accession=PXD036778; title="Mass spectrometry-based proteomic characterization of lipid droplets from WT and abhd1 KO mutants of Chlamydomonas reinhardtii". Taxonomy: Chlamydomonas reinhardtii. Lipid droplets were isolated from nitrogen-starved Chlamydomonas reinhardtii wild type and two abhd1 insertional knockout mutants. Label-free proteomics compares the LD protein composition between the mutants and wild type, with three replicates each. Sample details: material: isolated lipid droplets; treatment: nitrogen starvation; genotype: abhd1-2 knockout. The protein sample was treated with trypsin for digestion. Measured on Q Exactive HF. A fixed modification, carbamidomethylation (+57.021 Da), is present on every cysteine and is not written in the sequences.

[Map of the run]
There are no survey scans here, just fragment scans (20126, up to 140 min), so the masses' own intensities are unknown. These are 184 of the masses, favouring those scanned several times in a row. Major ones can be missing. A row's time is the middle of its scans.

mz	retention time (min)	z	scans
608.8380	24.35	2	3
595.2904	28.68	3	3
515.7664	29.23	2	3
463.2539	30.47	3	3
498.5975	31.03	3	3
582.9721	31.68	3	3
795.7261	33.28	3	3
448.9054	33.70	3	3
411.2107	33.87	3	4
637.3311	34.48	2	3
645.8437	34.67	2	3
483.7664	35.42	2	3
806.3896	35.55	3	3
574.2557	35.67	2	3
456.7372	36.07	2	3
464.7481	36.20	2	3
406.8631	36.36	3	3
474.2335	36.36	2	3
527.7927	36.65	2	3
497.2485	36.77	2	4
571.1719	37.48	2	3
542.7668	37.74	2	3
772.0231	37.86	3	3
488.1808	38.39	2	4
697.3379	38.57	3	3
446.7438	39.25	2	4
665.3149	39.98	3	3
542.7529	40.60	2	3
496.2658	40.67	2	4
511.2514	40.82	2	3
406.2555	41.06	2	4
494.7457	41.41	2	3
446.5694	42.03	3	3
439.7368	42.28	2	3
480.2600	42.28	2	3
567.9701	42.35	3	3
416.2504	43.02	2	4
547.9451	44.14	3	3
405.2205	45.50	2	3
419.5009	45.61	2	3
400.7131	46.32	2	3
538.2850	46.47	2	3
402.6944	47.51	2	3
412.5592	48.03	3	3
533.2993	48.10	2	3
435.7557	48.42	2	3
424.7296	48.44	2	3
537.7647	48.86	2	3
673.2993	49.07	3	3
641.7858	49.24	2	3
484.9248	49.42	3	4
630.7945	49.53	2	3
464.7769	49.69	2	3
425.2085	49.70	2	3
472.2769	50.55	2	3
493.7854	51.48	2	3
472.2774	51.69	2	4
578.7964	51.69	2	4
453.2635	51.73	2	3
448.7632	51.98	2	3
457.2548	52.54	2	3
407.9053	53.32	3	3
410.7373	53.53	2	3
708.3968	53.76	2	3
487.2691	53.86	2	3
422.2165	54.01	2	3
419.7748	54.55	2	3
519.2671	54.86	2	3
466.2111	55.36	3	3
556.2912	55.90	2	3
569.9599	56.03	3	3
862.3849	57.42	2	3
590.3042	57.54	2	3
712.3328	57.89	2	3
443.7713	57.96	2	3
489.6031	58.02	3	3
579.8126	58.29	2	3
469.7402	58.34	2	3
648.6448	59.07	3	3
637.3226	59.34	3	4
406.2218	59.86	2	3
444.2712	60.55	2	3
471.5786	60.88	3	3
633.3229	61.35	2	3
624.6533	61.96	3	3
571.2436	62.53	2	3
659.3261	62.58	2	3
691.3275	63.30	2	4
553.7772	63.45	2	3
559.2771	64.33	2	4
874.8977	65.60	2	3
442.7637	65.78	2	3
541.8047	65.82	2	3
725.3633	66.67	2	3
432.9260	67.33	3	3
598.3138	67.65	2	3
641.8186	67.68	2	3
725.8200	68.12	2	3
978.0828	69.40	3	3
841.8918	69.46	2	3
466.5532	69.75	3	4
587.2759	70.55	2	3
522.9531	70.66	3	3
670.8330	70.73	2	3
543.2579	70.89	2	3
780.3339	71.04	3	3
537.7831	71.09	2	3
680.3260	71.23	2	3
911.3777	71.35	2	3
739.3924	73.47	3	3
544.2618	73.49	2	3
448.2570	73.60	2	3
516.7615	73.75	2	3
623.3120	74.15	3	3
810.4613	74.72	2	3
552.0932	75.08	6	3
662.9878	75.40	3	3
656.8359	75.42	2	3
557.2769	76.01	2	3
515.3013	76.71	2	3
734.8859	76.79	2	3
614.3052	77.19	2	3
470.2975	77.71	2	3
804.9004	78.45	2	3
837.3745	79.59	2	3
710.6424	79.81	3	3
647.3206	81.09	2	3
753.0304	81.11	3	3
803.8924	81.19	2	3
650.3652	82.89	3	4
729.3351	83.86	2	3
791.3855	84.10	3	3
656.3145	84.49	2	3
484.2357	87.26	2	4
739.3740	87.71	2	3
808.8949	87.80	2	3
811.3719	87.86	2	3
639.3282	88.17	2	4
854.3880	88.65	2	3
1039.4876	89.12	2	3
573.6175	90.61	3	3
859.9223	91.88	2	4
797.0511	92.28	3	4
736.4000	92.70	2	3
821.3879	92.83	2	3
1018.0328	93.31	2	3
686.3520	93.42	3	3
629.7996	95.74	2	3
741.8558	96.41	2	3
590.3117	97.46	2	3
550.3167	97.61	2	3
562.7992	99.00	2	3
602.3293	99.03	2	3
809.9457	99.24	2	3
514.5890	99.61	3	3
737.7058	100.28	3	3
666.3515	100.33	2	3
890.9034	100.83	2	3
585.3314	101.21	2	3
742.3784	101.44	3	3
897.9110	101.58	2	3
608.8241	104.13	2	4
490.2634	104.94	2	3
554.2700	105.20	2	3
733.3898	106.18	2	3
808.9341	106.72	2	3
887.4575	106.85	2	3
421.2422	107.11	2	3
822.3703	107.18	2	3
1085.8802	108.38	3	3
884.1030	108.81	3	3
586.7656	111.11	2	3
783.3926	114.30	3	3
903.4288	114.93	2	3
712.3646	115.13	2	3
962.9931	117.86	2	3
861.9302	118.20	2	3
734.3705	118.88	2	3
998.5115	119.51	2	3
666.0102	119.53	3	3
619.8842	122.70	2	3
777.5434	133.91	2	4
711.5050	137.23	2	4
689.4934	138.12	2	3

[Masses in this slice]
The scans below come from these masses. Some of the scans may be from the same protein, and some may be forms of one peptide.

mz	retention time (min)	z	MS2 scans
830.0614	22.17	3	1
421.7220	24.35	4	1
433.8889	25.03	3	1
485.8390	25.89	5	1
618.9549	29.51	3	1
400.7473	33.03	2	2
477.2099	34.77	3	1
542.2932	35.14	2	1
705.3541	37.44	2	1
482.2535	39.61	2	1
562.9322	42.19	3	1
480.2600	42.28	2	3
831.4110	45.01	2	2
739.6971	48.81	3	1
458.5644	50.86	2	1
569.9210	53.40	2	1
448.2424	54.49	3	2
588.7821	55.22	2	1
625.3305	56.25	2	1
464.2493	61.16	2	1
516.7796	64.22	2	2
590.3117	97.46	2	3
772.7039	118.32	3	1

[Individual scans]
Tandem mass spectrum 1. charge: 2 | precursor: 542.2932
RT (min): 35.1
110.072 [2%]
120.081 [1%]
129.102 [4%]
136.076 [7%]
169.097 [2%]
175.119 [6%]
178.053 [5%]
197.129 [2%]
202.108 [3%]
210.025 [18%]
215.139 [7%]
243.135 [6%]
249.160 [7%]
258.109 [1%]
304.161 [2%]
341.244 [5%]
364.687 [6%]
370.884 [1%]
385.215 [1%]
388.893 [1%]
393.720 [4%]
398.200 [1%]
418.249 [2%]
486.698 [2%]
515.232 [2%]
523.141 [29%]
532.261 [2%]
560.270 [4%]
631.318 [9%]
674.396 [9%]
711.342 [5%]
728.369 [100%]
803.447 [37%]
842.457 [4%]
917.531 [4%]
Assignments: 169.097 is internal PA; 175.119 is y1; 215.139 is a2; 243.135 is b2; 258.109 is internal QE; 304.161 is y2; 364.687 is y6(2+); 560.270 is y4; 631.318 is y5; 711.342 is y6-NH3; 728.369 is y6
Top hit: ELIPAQQER
Est. probability: 0.99
Runners-up: -

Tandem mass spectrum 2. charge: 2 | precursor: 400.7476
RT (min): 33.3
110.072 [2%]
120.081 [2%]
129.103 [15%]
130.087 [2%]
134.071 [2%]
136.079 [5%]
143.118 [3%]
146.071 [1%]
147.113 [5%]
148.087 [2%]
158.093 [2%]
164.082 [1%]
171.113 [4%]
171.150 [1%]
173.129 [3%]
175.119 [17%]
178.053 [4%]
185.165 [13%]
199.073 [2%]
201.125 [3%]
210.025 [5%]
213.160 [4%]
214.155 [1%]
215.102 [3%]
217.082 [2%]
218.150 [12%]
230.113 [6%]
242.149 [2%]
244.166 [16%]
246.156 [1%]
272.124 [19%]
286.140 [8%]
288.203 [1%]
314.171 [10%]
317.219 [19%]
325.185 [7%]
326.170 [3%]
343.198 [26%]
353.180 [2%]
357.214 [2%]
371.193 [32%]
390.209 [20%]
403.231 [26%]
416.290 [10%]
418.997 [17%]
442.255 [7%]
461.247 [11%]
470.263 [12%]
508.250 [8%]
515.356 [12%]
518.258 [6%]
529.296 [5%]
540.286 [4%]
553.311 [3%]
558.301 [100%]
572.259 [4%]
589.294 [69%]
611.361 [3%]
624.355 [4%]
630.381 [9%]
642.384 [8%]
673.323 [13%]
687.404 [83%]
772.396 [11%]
Assignments: 129.103 is y1-H2O; 130.087 is y1-NH3; 143.118 is a2; 147.113 is y1; 171.113 is b2; 201.125 is y2-NH3; 218.150 is y2; 272.124 is internal GDV; 286.140 is b3; 314.171 is internal DVV; 317.219 is y3; 371.193 is internal GDVV; 416.290 is y4; 515.356 is y5; 630.381 is y6; 687.404 is y7
Top hit: LGDVVVAK
Est. probability: 0.99
Runners-up: -
Probably co-isolated: LSVKVDPASQR, 3+, precursor 400.56. Ions: 175.119 is y1; 390.209 is y3; 461.247 is y4; 558.301 is y5; 642.384 is b6; 673.323 is y6; 772.396 is y7

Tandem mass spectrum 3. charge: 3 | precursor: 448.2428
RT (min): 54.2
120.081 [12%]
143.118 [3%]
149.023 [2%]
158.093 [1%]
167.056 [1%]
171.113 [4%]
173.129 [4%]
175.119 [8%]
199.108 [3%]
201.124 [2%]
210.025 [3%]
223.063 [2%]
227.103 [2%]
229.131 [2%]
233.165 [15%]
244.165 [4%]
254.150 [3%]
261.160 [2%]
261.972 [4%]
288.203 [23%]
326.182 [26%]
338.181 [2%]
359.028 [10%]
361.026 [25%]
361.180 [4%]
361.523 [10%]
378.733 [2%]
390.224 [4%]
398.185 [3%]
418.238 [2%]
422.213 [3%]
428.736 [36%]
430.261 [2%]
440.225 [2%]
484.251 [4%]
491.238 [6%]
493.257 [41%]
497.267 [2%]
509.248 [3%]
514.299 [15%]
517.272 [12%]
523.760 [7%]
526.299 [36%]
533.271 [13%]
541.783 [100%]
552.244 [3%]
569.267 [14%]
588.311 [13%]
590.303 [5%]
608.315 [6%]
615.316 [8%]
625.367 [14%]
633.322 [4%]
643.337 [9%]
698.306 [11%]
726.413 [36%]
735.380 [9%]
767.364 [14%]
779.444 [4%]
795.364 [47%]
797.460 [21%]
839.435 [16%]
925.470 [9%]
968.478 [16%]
Assignments: 120.081 is imm F; 158.093 is y1-NH3; 175.119 is y1; 199.108 is internal PE-CO; 227.103 is internal PE; 233.165 is a2; 261.160 is b2; 288.203 is y2; 361.523 is y9(3+); 428.736 is y7(2+); 440.225 is internal PEGR; 484.251 is y8-H2O(2+); 493.257 is y8(2+); 497.267 is y4-NH3; 514.299 is y4; 533.271 is y9-NH3(2+); 541.783 is y9(2+); 569.267 is internal PEGRE; 615.316 is y10(2+); 643.337 is y5; 839.435 is y7-NH3; 968.478 is y8-NH3
Top hit: LFPEGREPEIR
Est. probability: 0.99
Runners-up: -

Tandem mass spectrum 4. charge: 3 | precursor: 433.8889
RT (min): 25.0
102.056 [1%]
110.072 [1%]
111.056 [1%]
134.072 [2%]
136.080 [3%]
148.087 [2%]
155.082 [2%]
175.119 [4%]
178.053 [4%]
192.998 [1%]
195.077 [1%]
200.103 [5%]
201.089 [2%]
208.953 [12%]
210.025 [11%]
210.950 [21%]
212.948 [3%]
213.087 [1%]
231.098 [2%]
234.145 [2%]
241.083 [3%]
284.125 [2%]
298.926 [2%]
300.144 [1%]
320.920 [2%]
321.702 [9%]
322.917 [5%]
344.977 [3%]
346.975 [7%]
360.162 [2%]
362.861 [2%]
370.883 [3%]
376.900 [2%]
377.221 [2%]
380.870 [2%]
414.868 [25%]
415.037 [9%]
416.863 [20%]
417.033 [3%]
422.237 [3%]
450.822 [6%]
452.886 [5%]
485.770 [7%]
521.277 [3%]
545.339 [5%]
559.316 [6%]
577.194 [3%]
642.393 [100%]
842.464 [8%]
Assignments: 102.056 is a1; 175.119 is y1; 200.103 is internal AGA; 201.089 is internal EA; 231.098 is a2; 241.083 is b2-H2O; 321.702 is y5(2+); 377.221 is y6-H2O(2+); 485.770 is y9(2+); 545.339 is y4; 642.393 is y5; 842.464 is y7
Top hit: EEAGAAEPKLER
Est. probability: 0.90
Runners-up: -

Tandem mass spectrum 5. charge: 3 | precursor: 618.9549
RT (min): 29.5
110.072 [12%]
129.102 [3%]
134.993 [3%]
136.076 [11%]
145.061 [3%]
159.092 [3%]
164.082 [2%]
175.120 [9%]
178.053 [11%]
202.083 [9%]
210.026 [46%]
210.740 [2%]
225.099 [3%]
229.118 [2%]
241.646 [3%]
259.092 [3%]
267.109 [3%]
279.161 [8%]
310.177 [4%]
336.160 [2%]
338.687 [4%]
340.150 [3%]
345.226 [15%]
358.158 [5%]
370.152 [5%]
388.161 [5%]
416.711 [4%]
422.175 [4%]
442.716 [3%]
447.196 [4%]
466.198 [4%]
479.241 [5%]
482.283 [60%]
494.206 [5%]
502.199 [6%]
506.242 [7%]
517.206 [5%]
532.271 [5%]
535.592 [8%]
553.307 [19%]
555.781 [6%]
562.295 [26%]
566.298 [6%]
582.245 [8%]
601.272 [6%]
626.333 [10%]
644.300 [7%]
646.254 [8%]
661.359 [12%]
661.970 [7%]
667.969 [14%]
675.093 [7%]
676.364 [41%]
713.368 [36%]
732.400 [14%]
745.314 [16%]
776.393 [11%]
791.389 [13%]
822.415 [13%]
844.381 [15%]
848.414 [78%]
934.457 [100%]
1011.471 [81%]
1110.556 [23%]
Assignments: 110.072 is imm H; 136.076 is imm Y; 175.120 is y1; 225.099 is internal SH; 229.118 is internal EV; 241.646 is y4(2+); 259.092 is internal EE; 267.109 is internal HE; 310.177 is y5(2+); 338.687 is y6(2+); 345.226 is y3; 370.152 is b3-H2O; 388.161 is b3; 482.283 is y4; 506.242 is y9(2+); 517.206 is b4; 535.592 is y14(3+); 555.781 is y10(2+); 646.254 is b5; 676.364 is y6; 745.314 is b6; 791.389 is y7; 844.381 is b7; 848.414 is y8; 1011.471 is y9; 1110.556 is y10
Top hit: YSHEEVVYGDGHHGLR
Est. probability: 0.99
Runners-up: -

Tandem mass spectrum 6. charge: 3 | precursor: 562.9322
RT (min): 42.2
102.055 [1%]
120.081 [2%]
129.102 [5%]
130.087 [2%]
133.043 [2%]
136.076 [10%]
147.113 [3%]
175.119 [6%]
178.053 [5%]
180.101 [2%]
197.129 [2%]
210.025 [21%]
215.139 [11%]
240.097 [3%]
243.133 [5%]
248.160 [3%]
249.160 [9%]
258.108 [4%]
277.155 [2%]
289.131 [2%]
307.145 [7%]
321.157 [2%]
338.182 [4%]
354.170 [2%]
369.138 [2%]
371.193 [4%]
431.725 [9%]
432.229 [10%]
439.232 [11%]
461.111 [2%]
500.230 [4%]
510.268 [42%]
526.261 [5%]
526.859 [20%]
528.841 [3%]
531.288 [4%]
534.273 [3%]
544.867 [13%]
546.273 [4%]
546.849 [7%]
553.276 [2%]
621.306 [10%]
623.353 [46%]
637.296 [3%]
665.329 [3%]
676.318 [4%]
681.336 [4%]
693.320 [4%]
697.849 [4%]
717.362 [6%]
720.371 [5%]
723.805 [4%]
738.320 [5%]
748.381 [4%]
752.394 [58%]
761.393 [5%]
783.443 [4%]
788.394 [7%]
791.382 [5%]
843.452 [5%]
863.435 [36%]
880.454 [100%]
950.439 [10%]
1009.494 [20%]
Assignments: 129.102 is y1-H2O; 130.087 is y1-NH3; 133.043 is imm C(cam); 136.076 is imm Y; 147.113 is y1; 249.160 is a2; 277.155 is b2; 307.145 is y2; 534.273 is y4; 621.306 is y5; 720.371 is y6; 950.439 is y8
Top hit: LYTACKDDVSNLCK
Est. probability: 0.90
Runners-up: -
Probably co-isolated: LEQEIATYR, 2+, precursor 561.79. Ions: 175.119 is y1; 243.133 is b2; 338.182 is y2; 371.193 is b3; 439.232 is y3; 510.268 is y4; 623.353 is y5; 752.394 is y6; 880.454 is y7; 1009.494 is y8

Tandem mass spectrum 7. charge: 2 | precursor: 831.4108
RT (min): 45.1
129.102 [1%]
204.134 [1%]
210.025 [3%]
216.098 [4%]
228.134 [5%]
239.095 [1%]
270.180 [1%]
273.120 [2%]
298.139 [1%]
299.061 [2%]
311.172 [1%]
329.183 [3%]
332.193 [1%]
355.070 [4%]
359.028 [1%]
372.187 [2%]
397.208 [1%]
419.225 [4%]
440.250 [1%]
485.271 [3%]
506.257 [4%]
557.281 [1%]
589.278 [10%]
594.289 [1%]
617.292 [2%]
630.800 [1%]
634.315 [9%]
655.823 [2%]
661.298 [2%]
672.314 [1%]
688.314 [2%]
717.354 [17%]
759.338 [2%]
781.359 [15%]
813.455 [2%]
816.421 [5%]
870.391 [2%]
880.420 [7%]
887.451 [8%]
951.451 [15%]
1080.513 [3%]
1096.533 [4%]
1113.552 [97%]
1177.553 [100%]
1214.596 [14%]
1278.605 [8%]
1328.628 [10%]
Assignments: 129.102 is a2; 204.134 is y2; 216.098 is internal NT; 228.134 is internal IN; 270.180 is b3; 273.120 is internal SQG; 298.139 is internal PEA; 311.172 is internal INT-H2O; 329.183 is internal INT; 332.193 is y3; 397.208 is internal PEAV; 419.225 is y4; 485.271 is b5; 506.257 is y5; 557.281 is y11-CH4SO(2+); 589.278 is y11(2+); 617.292 is y6-NH3; 630.800 is y12-H2O(2+); 634.315 is y6; 688.314 is y13-NH3(2+); 717.354 is y7-CH4SO; 781.359 is y7; 816.421 is y8-CH4SO; 880.420 is y8; 951.451 is y9; 1113.552 is y11-CH4SO; 1177.553 is y11; 1214.596 is y12-CH4SO; 1278.605 is y12
Top hit: GVINTPEAVM[Oxidation]QSSQGK
Est. probability: 0.99
Runners-up: -

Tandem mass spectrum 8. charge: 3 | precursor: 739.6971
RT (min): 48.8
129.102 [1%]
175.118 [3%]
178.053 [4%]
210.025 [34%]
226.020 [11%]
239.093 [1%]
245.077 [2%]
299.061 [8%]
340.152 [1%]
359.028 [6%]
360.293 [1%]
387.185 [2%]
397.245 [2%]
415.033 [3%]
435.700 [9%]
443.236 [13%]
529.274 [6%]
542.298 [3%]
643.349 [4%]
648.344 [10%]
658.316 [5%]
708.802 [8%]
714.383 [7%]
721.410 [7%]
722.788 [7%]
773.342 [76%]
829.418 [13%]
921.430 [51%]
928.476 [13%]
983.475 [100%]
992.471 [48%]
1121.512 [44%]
Assignments: 175.118 is y1; 245.077 is internal ED; 435.700 is b8(2+); 529.274 is b5; 648.344 is y7; 658.316 is b6; 773.342 is b7; 921.430 is y10; 983.475 is b9; 992.471 is y11; 1121.512 is y12
Top hit: RESGVEDPLLEAGSESGGGSKR
Est. probability: 0.90
Runners-up: -

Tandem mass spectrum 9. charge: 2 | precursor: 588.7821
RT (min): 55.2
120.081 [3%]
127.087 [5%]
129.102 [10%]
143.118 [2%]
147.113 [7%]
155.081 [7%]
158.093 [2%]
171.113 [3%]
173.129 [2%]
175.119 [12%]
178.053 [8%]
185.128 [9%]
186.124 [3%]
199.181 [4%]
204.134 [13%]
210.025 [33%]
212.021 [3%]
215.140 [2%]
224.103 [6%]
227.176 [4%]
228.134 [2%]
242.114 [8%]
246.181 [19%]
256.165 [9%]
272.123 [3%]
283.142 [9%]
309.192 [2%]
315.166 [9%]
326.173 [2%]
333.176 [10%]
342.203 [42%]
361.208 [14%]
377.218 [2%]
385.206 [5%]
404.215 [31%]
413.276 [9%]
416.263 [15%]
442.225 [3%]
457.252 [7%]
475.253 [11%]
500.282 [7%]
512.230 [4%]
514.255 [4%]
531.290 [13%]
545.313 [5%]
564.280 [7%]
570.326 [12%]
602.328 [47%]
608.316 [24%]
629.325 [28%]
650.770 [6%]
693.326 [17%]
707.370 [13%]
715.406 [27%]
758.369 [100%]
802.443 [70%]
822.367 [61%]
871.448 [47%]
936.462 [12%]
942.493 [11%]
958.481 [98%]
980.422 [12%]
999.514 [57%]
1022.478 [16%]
Assignments: 127.087 is a2; 155.081 is b2; 158.093 is y1-NH3; 175.119 is y1; 224.103 is b3-H2O; 242.114 is b3; 500.282 is y4-CH4SO; 564.280 is y4; 629.325 is y5-CH4SO; 693.326 is y5; 758.369 is y6-CH4SO; 822.367 is y6; 871.448 is y7-CH4SO; 958.481 is y8-CH4SO; 1022.478 is y8
Top hit: GPSIEELM[Oxidation]ER
Est. probability: 0.90
Runners-up: -

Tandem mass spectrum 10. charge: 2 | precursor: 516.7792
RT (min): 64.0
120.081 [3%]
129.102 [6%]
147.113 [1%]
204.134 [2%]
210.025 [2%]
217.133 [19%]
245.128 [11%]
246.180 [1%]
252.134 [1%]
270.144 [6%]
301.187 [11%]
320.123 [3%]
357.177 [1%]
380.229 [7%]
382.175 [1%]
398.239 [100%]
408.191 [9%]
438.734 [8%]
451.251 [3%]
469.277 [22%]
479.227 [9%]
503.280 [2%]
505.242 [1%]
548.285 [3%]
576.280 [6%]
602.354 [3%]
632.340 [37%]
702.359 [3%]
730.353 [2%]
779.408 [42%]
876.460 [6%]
Assignments: 120.081 is imm F; 129.102 is a2; 147.113 is y1; 204.134 is y2; 217.133 is internal PF-CO; 245.128 is internal PF; 252.134 is internal PPG; 301.187 is y3; 380.229 is y4-H2O; 382.175 is internal FYA; 398.239 is y4; 408.191 is internal PFY; 438.734 is y8(2+); 469.277 is y5; 479.227 is internal PFYA; 576.280 is internal PFYAP; 632.340 is y6; 779.408 is y7; 876.460 is y8
Top hit: GVPFYAPPGK
Est. probability: 0.99
Runners-up: -

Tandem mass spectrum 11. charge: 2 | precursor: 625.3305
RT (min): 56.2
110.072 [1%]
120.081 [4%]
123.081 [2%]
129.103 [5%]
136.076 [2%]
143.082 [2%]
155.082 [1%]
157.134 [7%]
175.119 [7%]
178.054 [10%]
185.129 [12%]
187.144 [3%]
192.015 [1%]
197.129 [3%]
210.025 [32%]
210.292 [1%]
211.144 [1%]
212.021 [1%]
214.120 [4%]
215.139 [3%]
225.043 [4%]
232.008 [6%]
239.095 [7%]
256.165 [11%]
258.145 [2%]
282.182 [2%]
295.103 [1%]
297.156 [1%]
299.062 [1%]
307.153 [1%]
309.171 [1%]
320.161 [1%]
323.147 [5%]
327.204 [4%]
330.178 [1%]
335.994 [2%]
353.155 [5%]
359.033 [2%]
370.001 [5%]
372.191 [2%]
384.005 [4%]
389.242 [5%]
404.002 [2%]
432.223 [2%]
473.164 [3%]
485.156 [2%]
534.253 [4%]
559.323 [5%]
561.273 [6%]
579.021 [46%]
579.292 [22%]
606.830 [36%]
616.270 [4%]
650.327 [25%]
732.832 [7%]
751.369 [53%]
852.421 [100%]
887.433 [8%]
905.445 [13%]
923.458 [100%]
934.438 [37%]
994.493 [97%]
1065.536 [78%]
Assignments: 120.081 is imm F; 143.082 is internal AA; 157.134 is a2; 175.119 is y1; 185.129 is b2; 214.120 is internal AAA; 256.165 is b3; 320.161 is internal TAF; 327.204 is b4; 432.223 is y3; 561.273 is y4-H2O; 579.292 is y4; 650.327 is y5; 751.369 is y6; 852.421 is y7; 905.445 is y8-H2O; 923.458 is y8; 994.493 is y9; 1065.536 is y10
Top hit: ALAAATTAFQER
Est. probability: 0.99
Runners-up: -

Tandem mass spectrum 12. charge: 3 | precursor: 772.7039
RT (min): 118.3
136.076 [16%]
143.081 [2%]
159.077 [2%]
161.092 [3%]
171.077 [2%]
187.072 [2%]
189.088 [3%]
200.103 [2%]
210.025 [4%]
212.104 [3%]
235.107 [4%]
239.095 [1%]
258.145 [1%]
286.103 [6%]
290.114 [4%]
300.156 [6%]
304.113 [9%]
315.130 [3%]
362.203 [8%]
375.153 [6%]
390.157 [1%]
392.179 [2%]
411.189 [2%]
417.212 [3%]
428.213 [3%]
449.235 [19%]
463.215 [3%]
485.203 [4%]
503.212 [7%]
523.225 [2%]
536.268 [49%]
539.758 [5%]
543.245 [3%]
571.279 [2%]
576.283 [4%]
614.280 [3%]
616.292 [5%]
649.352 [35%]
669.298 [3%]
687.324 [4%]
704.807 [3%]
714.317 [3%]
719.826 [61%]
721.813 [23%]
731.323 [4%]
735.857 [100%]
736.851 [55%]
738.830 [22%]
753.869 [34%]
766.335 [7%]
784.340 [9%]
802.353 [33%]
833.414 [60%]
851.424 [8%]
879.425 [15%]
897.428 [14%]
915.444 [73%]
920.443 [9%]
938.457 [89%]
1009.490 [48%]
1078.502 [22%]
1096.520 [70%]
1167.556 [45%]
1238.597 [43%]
Assignments: none made
Top hit: none found

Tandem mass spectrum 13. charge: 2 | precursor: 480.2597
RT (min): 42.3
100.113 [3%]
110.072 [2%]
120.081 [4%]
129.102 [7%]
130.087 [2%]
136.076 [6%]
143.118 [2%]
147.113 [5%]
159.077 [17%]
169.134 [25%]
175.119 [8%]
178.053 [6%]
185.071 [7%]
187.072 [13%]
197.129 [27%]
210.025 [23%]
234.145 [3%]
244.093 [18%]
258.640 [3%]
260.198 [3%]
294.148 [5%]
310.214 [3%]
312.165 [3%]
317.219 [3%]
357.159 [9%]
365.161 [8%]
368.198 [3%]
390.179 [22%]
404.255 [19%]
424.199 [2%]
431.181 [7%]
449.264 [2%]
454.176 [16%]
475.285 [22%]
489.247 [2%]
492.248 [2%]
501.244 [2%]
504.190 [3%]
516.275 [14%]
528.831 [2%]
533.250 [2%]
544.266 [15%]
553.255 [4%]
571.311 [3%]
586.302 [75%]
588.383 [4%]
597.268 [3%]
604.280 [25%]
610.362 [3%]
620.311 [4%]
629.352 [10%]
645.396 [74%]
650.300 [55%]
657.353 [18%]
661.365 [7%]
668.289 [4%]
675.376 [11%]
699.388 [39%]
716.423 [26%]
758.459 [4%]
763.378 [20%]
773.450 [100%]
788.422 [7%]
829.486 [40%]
Assignments: 129.102 is y1-H2O; 130.087 is y1-NH3; 147.113 is y1; 159.077 is a2; 187.072 is b2; 244.093 is b3; 260.198 is y2; 317.219 is y3; 404.255 is y4; 475.285 is y5; 588.383 is y6; 645.396 is y7; 716.423 is y8; 773.450 is y9
Top hit: DAGAGLASGLK
Est. probability: 0.99
Runners-up: -

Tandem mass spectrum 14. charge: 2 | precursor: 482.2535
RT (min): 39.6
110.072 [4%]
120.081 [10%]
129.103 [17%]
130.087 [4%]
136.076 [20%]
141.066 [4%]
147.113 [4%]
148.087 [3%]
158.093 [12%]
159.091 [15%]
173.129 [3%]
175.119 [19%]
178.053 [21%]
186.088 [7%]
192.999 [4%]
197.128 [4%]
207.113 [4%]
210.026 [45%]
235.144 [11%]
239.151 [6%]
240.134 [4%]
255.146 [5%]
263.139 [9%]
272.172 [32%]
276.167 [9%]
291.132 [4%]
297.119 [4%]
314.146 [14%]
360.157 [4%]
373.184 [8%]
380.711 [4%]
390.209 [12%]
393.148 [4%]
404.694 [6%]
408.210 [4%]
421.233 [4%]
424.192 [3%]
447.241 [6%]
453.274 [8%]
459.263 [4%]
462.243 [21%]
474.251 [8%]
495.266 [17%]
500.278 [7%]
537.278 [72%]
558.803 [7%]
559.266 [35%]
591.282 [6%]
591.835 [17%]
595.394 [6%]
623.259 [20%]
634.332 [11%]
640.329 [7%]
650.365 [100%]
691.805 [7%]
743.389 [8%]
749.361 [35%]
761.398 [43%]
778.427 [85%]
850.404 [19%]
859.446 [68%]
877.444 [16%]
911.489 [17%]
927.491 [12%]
Assignments: 120.081 is imm F; 158.093 is a2; 175.119 is y1; 186.088 is b2; 276.167 is y2; 297.119 is b3-NH3; 314.146 is b3; 373.184 is y3-NH3; 380.711 is y6-H2O(2+); 390.209 is y3; 537.278 is y4; 650.365 is y5; 761.398 is y6-NH3; 778.427 is y6
Top hit: NAQLFNTR
Est. probability: 0.99
Runners-up: -

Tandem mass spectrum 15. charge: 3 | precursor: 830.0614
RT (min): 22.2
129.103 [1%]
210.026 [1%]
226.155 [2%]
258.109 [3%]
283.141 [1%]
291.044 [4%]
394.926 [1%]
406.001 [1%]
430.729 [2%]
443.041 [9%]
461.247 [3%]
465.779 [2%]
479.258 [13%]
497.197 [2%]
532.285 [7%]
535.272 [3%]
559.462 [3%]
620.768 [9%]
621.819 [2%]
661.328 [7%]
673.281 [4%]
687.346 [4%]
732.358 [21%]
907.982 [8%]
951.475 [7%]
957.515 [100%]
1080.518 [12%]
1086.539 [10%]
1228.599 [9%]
Assignments: 226.155 is internal PK; 258.109 is b3; 430.729 is y9(2+); 461.247 is y5; 479.258 is y10(2+); 497.197 is b6-H2O; 532.285 is y6; 535.272 is y11-NH3(2+); 661.328 is y7; 673.281 is b8; 732.358 is y8; 951.475 is y21(2+); 957.515 is y10; 1086.539 is y11
Top hit: EGAAGEASKDGAAGSAAEPKAEAGGATR at M+1
Est. probability: 0.90
Runners-up: -

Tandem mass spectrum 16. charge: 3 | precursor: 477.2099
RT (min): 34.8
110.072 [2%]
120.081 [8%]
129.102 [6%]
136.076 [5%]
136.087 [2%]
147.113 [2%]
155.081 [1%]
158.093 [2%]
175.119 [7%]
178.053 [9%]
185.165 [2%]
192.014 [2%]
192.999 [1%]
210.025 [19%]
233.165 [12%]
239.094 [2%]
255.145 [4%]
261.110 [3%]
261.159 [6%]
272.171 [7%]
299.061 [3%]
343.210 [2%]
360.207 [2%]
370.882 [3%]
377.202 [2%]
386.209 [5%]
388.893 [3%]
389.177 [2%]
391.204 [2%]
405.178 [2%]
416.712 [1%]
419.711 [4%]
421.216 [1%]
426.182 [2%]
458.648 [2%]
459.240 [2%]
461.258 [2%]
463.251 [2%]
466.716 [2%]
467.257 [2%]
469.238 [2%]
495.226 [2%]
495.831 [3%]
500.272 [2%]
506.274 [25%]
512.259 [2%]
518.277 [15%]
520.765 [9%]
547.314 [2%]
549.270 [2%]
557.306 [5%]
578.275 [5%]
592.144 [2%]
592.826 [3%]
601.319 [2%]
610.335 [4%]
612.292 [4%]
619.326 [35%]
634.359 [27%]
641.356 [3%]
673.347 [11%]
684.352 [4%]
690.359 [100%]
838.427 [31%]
Assignments: 120.081 is imm F; 136.076 is imm Y; 158.093 is y1-NH3; 175.119 is y1; 255.145 is y2-NH3; 272.171 is y2; 343.210 is y3; 463.251 is y8(2+); 506.274 is y4; 520.765 is y9(2+); 578.275 is y10(2+); 634.359 is y5
Top hit: NCDDGSFKYAPR
Est. probability: 0.99
Runners-up: -

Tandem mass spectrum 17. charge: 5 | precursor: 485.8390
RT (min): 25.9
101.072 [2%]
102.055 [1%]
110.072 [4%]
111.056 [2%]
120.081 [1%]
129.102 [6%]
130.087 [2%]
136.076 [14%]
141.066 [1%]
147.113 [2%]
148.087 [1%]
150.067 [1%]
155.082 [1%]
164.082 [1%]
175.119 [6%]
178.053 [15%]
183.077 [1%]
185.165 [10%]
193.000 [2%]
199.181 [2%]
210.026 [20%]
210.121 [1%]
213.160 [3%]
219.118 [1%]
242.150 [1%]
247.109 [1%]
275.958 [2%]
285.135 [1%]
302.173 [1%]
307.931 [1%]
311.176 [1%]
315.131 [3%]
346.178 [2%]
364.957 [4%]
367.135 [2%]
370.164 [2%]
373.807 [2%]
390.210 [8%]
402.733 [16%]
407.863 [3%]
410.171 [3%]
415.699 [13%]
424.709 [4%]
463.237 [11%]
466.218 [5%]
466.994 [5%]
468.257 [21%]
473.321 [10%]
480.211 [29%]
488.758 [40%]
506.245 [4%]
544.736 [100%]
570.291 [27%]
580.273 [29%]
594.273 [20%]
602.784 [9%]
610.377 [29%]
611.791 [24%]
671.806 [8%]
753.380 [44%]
Assignments: 102.055 is imm E; 110.072 is imm H; 129.102 is y1-H2O; 130.087 is y1-NH3; 136.076 is imm Y; 147.113 is y1; 315.131 is b4; 367.135 is internal GDGH; 402.733 is y7(2+); 415.699 is b8(2+); 473.321 is y4; 480.211 is b9(2+); 488.758 is y9(2+); 544.736 is b10(2+); 570.291 is y10(2+); 594.273 is b11(2+); 610.377 is y5
Top hit: GGAEKYSHEEVVYGDGHHGLRK
Est. probability: 0.99
Runners-up: -

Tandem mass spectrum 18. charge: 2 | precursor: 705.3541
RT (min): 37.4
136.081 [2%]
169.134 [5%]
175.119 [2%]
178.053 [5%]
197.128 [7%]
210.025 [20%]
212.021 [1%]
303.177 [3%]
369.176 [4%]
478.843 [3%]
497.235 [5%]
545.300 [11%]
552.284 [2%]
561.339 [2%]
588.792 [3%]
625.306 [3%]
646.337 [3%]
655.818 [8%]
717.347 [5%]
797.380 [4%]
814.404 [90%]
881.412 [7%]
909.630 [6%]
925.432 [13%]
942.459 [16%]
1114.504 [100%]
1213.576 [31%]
Assignments: 169.134 is a2; 175.119 is y1; 197.128 is b2; 303.177 is y2; 369.176 is internal PVGD; 497.235 is internal PVGDQ; 545.300 is y4; 655.818 is y12(2+); 717.347 is y6; 797.380 is y7-NH3; 814.404 is y7; 925.432 is y8-NH3; 942.459 is y8; 1114.504 is y10; 1213.576 is y11
Top hit: VPVGDQPGDIEQR
Est. probability: 0.99
Runners-up: -

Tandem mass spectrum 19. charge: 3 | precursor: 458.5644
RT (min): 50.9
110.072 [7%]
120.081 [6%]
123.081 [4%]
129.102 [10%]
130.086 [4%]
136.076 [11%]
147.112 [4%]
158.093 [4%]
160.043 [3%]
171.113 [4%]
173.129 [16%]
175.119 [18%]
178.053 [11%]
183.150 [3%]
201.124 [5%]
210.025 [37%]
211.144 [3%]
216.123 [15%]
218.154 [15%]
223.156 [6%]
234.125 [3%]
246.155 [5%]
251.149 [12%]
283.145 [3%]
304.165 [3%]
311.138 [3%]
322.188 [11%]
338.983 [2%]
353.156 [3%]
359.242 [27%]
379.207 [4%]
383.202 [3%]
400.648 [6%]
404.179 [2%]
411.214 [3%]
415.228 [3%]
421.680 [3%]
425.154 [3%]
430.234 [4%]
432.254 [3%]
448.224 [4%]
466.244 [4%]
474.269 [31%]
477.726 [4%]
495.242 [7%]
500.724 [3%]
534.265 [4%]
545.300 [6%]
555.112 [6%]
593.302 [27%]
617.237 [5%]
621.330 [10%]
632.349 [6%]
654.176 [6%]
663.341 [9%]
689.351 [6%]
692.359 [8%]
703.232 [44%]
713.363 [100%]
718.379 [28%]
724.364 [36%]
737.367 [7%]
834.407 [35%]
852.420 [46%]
Assignments: 110.072 is imm H; 136.076 is imm Y; 158.093 is y1-NH3; 175.119 is y1; 246.155 is y2; 353.156 is internal HQS; 359.242 is y3; 379.207 is internal LHQ; 466.244 is internal LHQS; 474.269 is y4; 495.242 is y8(2+); 621.330 is y11-NH3(2+); 724.364 is y6; 737.367 is b7; 834.407 is y7-H2O; 852.420 is y7
Top hit: DGVLHQSYDIAR
Est. probability: 0.99
Runners-up: -

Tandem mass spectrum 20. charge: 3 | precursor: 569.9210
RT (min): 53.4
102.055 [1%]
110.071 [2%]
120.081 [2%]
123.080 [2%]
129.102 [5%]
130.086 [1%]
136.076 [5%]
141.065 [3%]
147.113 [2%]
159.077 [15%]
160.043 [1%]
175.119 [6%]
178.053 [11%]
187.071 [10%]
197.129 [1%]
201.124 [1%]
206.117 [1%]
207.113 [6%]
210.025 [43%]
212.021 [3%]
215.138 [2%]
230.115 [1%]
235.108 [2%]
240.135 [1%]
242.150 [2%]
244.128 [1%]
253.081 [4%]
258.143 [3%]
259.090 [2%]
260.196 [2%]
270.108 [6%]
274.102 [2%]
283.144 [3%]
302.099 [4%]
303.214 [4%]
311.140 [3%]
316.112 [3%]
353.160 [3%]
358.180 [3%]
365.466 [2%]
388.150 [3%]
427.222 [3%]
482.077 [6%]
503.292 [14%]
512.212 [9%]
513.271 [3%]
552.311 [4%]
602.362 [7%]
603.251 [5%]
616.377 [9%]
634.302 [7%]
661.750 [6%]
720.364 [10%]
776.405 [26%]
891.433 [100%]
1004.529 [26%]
Assignments: 102.055 is imm E; 159.077 is a2; 175.119 is y1; 187.071 is b2; 240.135 is internal EK-H2O; 258.143 is internal EK; 259.090 is internal EE; 274.102 is a3; 302.099 is b3; 303.214 is y2; 316.112 is internal GEE; 503.292 is y4; 616.377 is y5; 776.405 is y6; 891.433 is y7; 1004.529 is y8
Top hit: DADSGEEIDCLAEKR
Est. probability: 0.99
Runners-up: -

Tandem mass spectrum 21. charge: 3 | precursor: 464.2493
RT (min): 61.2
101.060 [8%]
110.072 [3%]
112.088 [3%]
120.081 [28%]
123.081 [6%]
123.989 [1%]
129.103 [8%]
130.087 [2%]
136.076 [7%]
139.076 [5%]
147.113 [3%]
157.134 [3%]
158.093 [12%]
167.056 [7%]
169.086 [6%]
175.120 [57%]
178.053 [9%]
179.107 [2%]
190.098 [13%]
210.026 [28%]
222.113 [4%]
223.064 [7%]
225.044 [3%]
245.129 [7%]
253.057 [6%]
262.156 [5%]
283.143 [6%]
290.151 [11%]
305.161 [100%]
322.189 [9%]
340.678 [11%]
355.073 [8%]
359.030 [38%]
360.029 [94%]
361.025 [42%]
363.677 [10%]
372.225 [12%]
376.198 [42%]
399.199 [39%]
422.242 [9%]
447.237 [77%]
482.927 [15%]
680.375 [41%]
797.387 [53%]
Assignments: none made
Top hit: none found

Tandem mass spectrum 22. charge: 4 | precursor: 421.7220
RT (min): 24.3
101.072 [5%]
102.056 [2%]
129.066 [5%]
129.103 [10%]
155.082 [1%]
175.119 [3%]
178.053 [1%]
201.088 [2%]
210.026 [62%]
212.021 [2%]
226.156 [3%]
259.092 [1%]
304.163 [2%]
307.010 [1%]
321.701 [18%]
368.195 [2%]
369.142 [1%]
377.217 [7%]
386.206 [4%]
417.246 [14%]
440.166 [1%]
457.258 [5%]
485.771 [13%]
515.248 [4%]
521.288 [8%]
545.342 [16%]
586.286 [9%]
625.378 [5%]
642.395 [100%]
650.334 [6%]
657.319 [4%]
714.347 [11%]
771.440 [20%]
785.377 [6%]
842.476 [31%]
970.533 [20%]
Against scan 4, this peptide measures about 384.21 Da heavier. Shared peaks include that scan's y1, y4, y5, y5(2+), y7 and y9(2+).
Assignments: 101.072 is a2; 102.056 is imm E; 129.066 is b2; 175.119 is y1; 201.088 is internal EA; 226.156 is internal PK; 259.092 is internal EE; 304.163 is y2; 321.701 is y5(2+); 368.195 is b5-NH3; 377.217 is y6-H2O(2+); 386.206 is internal GAKE; 417.246 is y3; 457.258 is y8(2+); 485.771 is y9(2+); 521.288 is y10(2+); 545.342 is y4; 642.395 is y5; 650.334 is y12(2+); 714.347 is b8; 771.440 is y6; 842.476 is y7; 970.533 is y9
Top hit: GAGAKEEAGAAEPKLER
Est. probability: 0.99
Runners-up: -

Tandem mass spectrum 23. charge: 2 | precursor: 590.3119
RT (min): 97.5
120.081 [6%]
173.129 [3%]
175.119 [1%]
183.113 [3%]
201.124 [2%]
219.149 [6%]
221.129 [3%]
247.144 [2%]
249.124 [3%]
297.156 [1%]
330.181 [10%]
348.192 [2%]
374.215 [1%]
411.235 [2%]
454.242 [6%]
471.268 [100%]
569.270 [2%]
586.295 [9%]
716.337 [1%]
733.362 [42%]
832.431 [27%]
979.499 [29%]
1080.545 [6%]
Assignments: 120.081 is imm F; 173.129 is a2; 175.119 is y1; 183.113 is b2-H2O; 201.124 is b2; 219.149 is internal FV-CO; 221.129 is internal TF-CO; 247.144 is internal FV; 249.124 is internal TF; 297.156 is internal PAGA; 330.181 is b3-H2O; 348.192 is b3; 374.215 is y4; 454.242 is y5-NH3; 471.268 is y5; 569.270 is y6-NH3; 586.295 is y6; 716.337 is y7-NH3; 733.362 is y7; 832.431 is y8; 979.499 is y9; 1080.545 is y10
Top hit: VTFVFDPAGAR
Est. probability: 0.99
Runners-up: -

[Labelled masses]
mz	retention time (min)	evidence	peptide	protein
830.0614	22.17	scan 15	EGAAGEASKDGAAGSAAEPKAEAGGATR at M+1	J domain-containing protein (A0A2K3DMQ4)
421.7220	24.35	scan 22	GAGAKEEAGAAEPKLER	DUF1365-domain-containing protein (A0A2K3DN87)
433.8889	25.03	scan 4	EEAGAAEPKLER	DUF1365-domain-containing protein (A0A2K3DN87)
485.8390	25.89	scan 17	GGAEKYSHEEVVYGDGHHGLRK	Uncharacterized protein (A8IU42)
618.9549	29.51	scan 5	YSHEEVVYGDGHHGLR	Uncharacterized protein (A8IU42)
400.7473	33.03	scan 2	LGDVVVAK	Pherophorin-C2 protein (Q3HTK5)
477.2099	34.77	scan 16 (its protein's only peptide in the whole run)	NCDDGSFKYAPR	Fe2OG dioxygenase domain-containing protein (A0A2K3D9F8) (rests on one peptide)
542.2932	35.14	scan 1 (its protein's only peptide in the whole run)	ELIPAQQER	Citrate synthase (A8JHC9) (rests on one peptide)
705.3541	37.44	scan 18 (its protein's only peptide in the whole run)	VPVGDQPGDIEQR	Dynamin-related GTPase (A0A2K3CQI1) (rests on one peptide)
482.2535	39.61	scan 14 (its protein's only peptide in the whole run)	NAQLFNTR	Bacterial surface antigen (D15) domain-containing protein (A8IE32) (rests on one peptide)
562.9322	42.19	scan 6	LYTACKDDVSNLCK	Golgi apparatus protein 1 (A8JFZ2)
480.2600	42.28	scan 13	DAGAGLASGLK	J domain-containing protein (A0A2K3DMQ4)
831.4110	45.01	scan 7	GVINTPEAVM[Oxidation]QSSQGK	J domain-containing protein (A0A2K3DMQ4)
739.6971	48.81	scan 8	RESGVEDPLLEAGSESGGGSKR	EamA domain-containing protein (A0A2K3CW80)
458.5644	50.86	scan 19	DGVLHQSYDIAR	Uncharacterized protein (A8JAB9)
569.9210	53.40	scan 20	DADSGEEIDCLAEKR	Golgi apparatus protein 1 (A8JFZ2)
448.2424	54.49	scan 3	LFPEGREPEIR	Uncharacterized protein (A8JAB9)
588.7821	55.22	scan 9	GPSIEELM[Oxidation]ER	J domain-containing protein (A0A2K3DMQ4)
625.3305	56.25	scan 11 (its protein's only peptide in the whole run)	ALAAATTAFQER	GB1/RHD3-type G domain-containing protein (A0A2K3CVD6) (rests on one peptide)
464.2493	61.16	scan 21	unassigned	-
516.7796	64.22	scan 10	GVPFYAPPGK	DUF1365-domain-containing protein (A0A2K3DN87)
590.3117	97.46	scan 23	VTFVFDPAGAR	DUF1365-domain-containing protein (A0A2K3DN87)
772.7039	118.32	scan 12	unassigned	-

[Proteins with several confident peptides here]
- Scans 3 and 19: 2 peptides of Uncharacterized protein (CHLRE_16g680454v5, A8JAB9). These scans cover residues 65-76 and 90-100 of its 267 residues.
- Scans 4, 10, 22 and 23: 4 peptides of DUF1365-domain-containing protein (CHLRE_06g269300v5, A0A2K3DN87). These scans cover residues 73-89, 103-113 and 230-239 of its 359 residues.
- Scans 5 and 17: 2 peptides of Uncharacterized protein (CHLRE_07g349350v5, A8IU42). These scans cover residues 27-48 of its 101 residues.
- Scans 6 and 20: 2 peptides of Golgi apparatus protein 1 (CHLRE_01g005050v5, A8JFZ2). These scans cover residues 184-212 of its 870 residues.
- Scans 7, 9, 13 and 15: 4 peptides of J domain-containing protein (CHLRE_06g260350v5, A0A2K3DMQ4). These scans cover residues 39-49, 107-122, 398-425 and 447-456 of its 563 residues.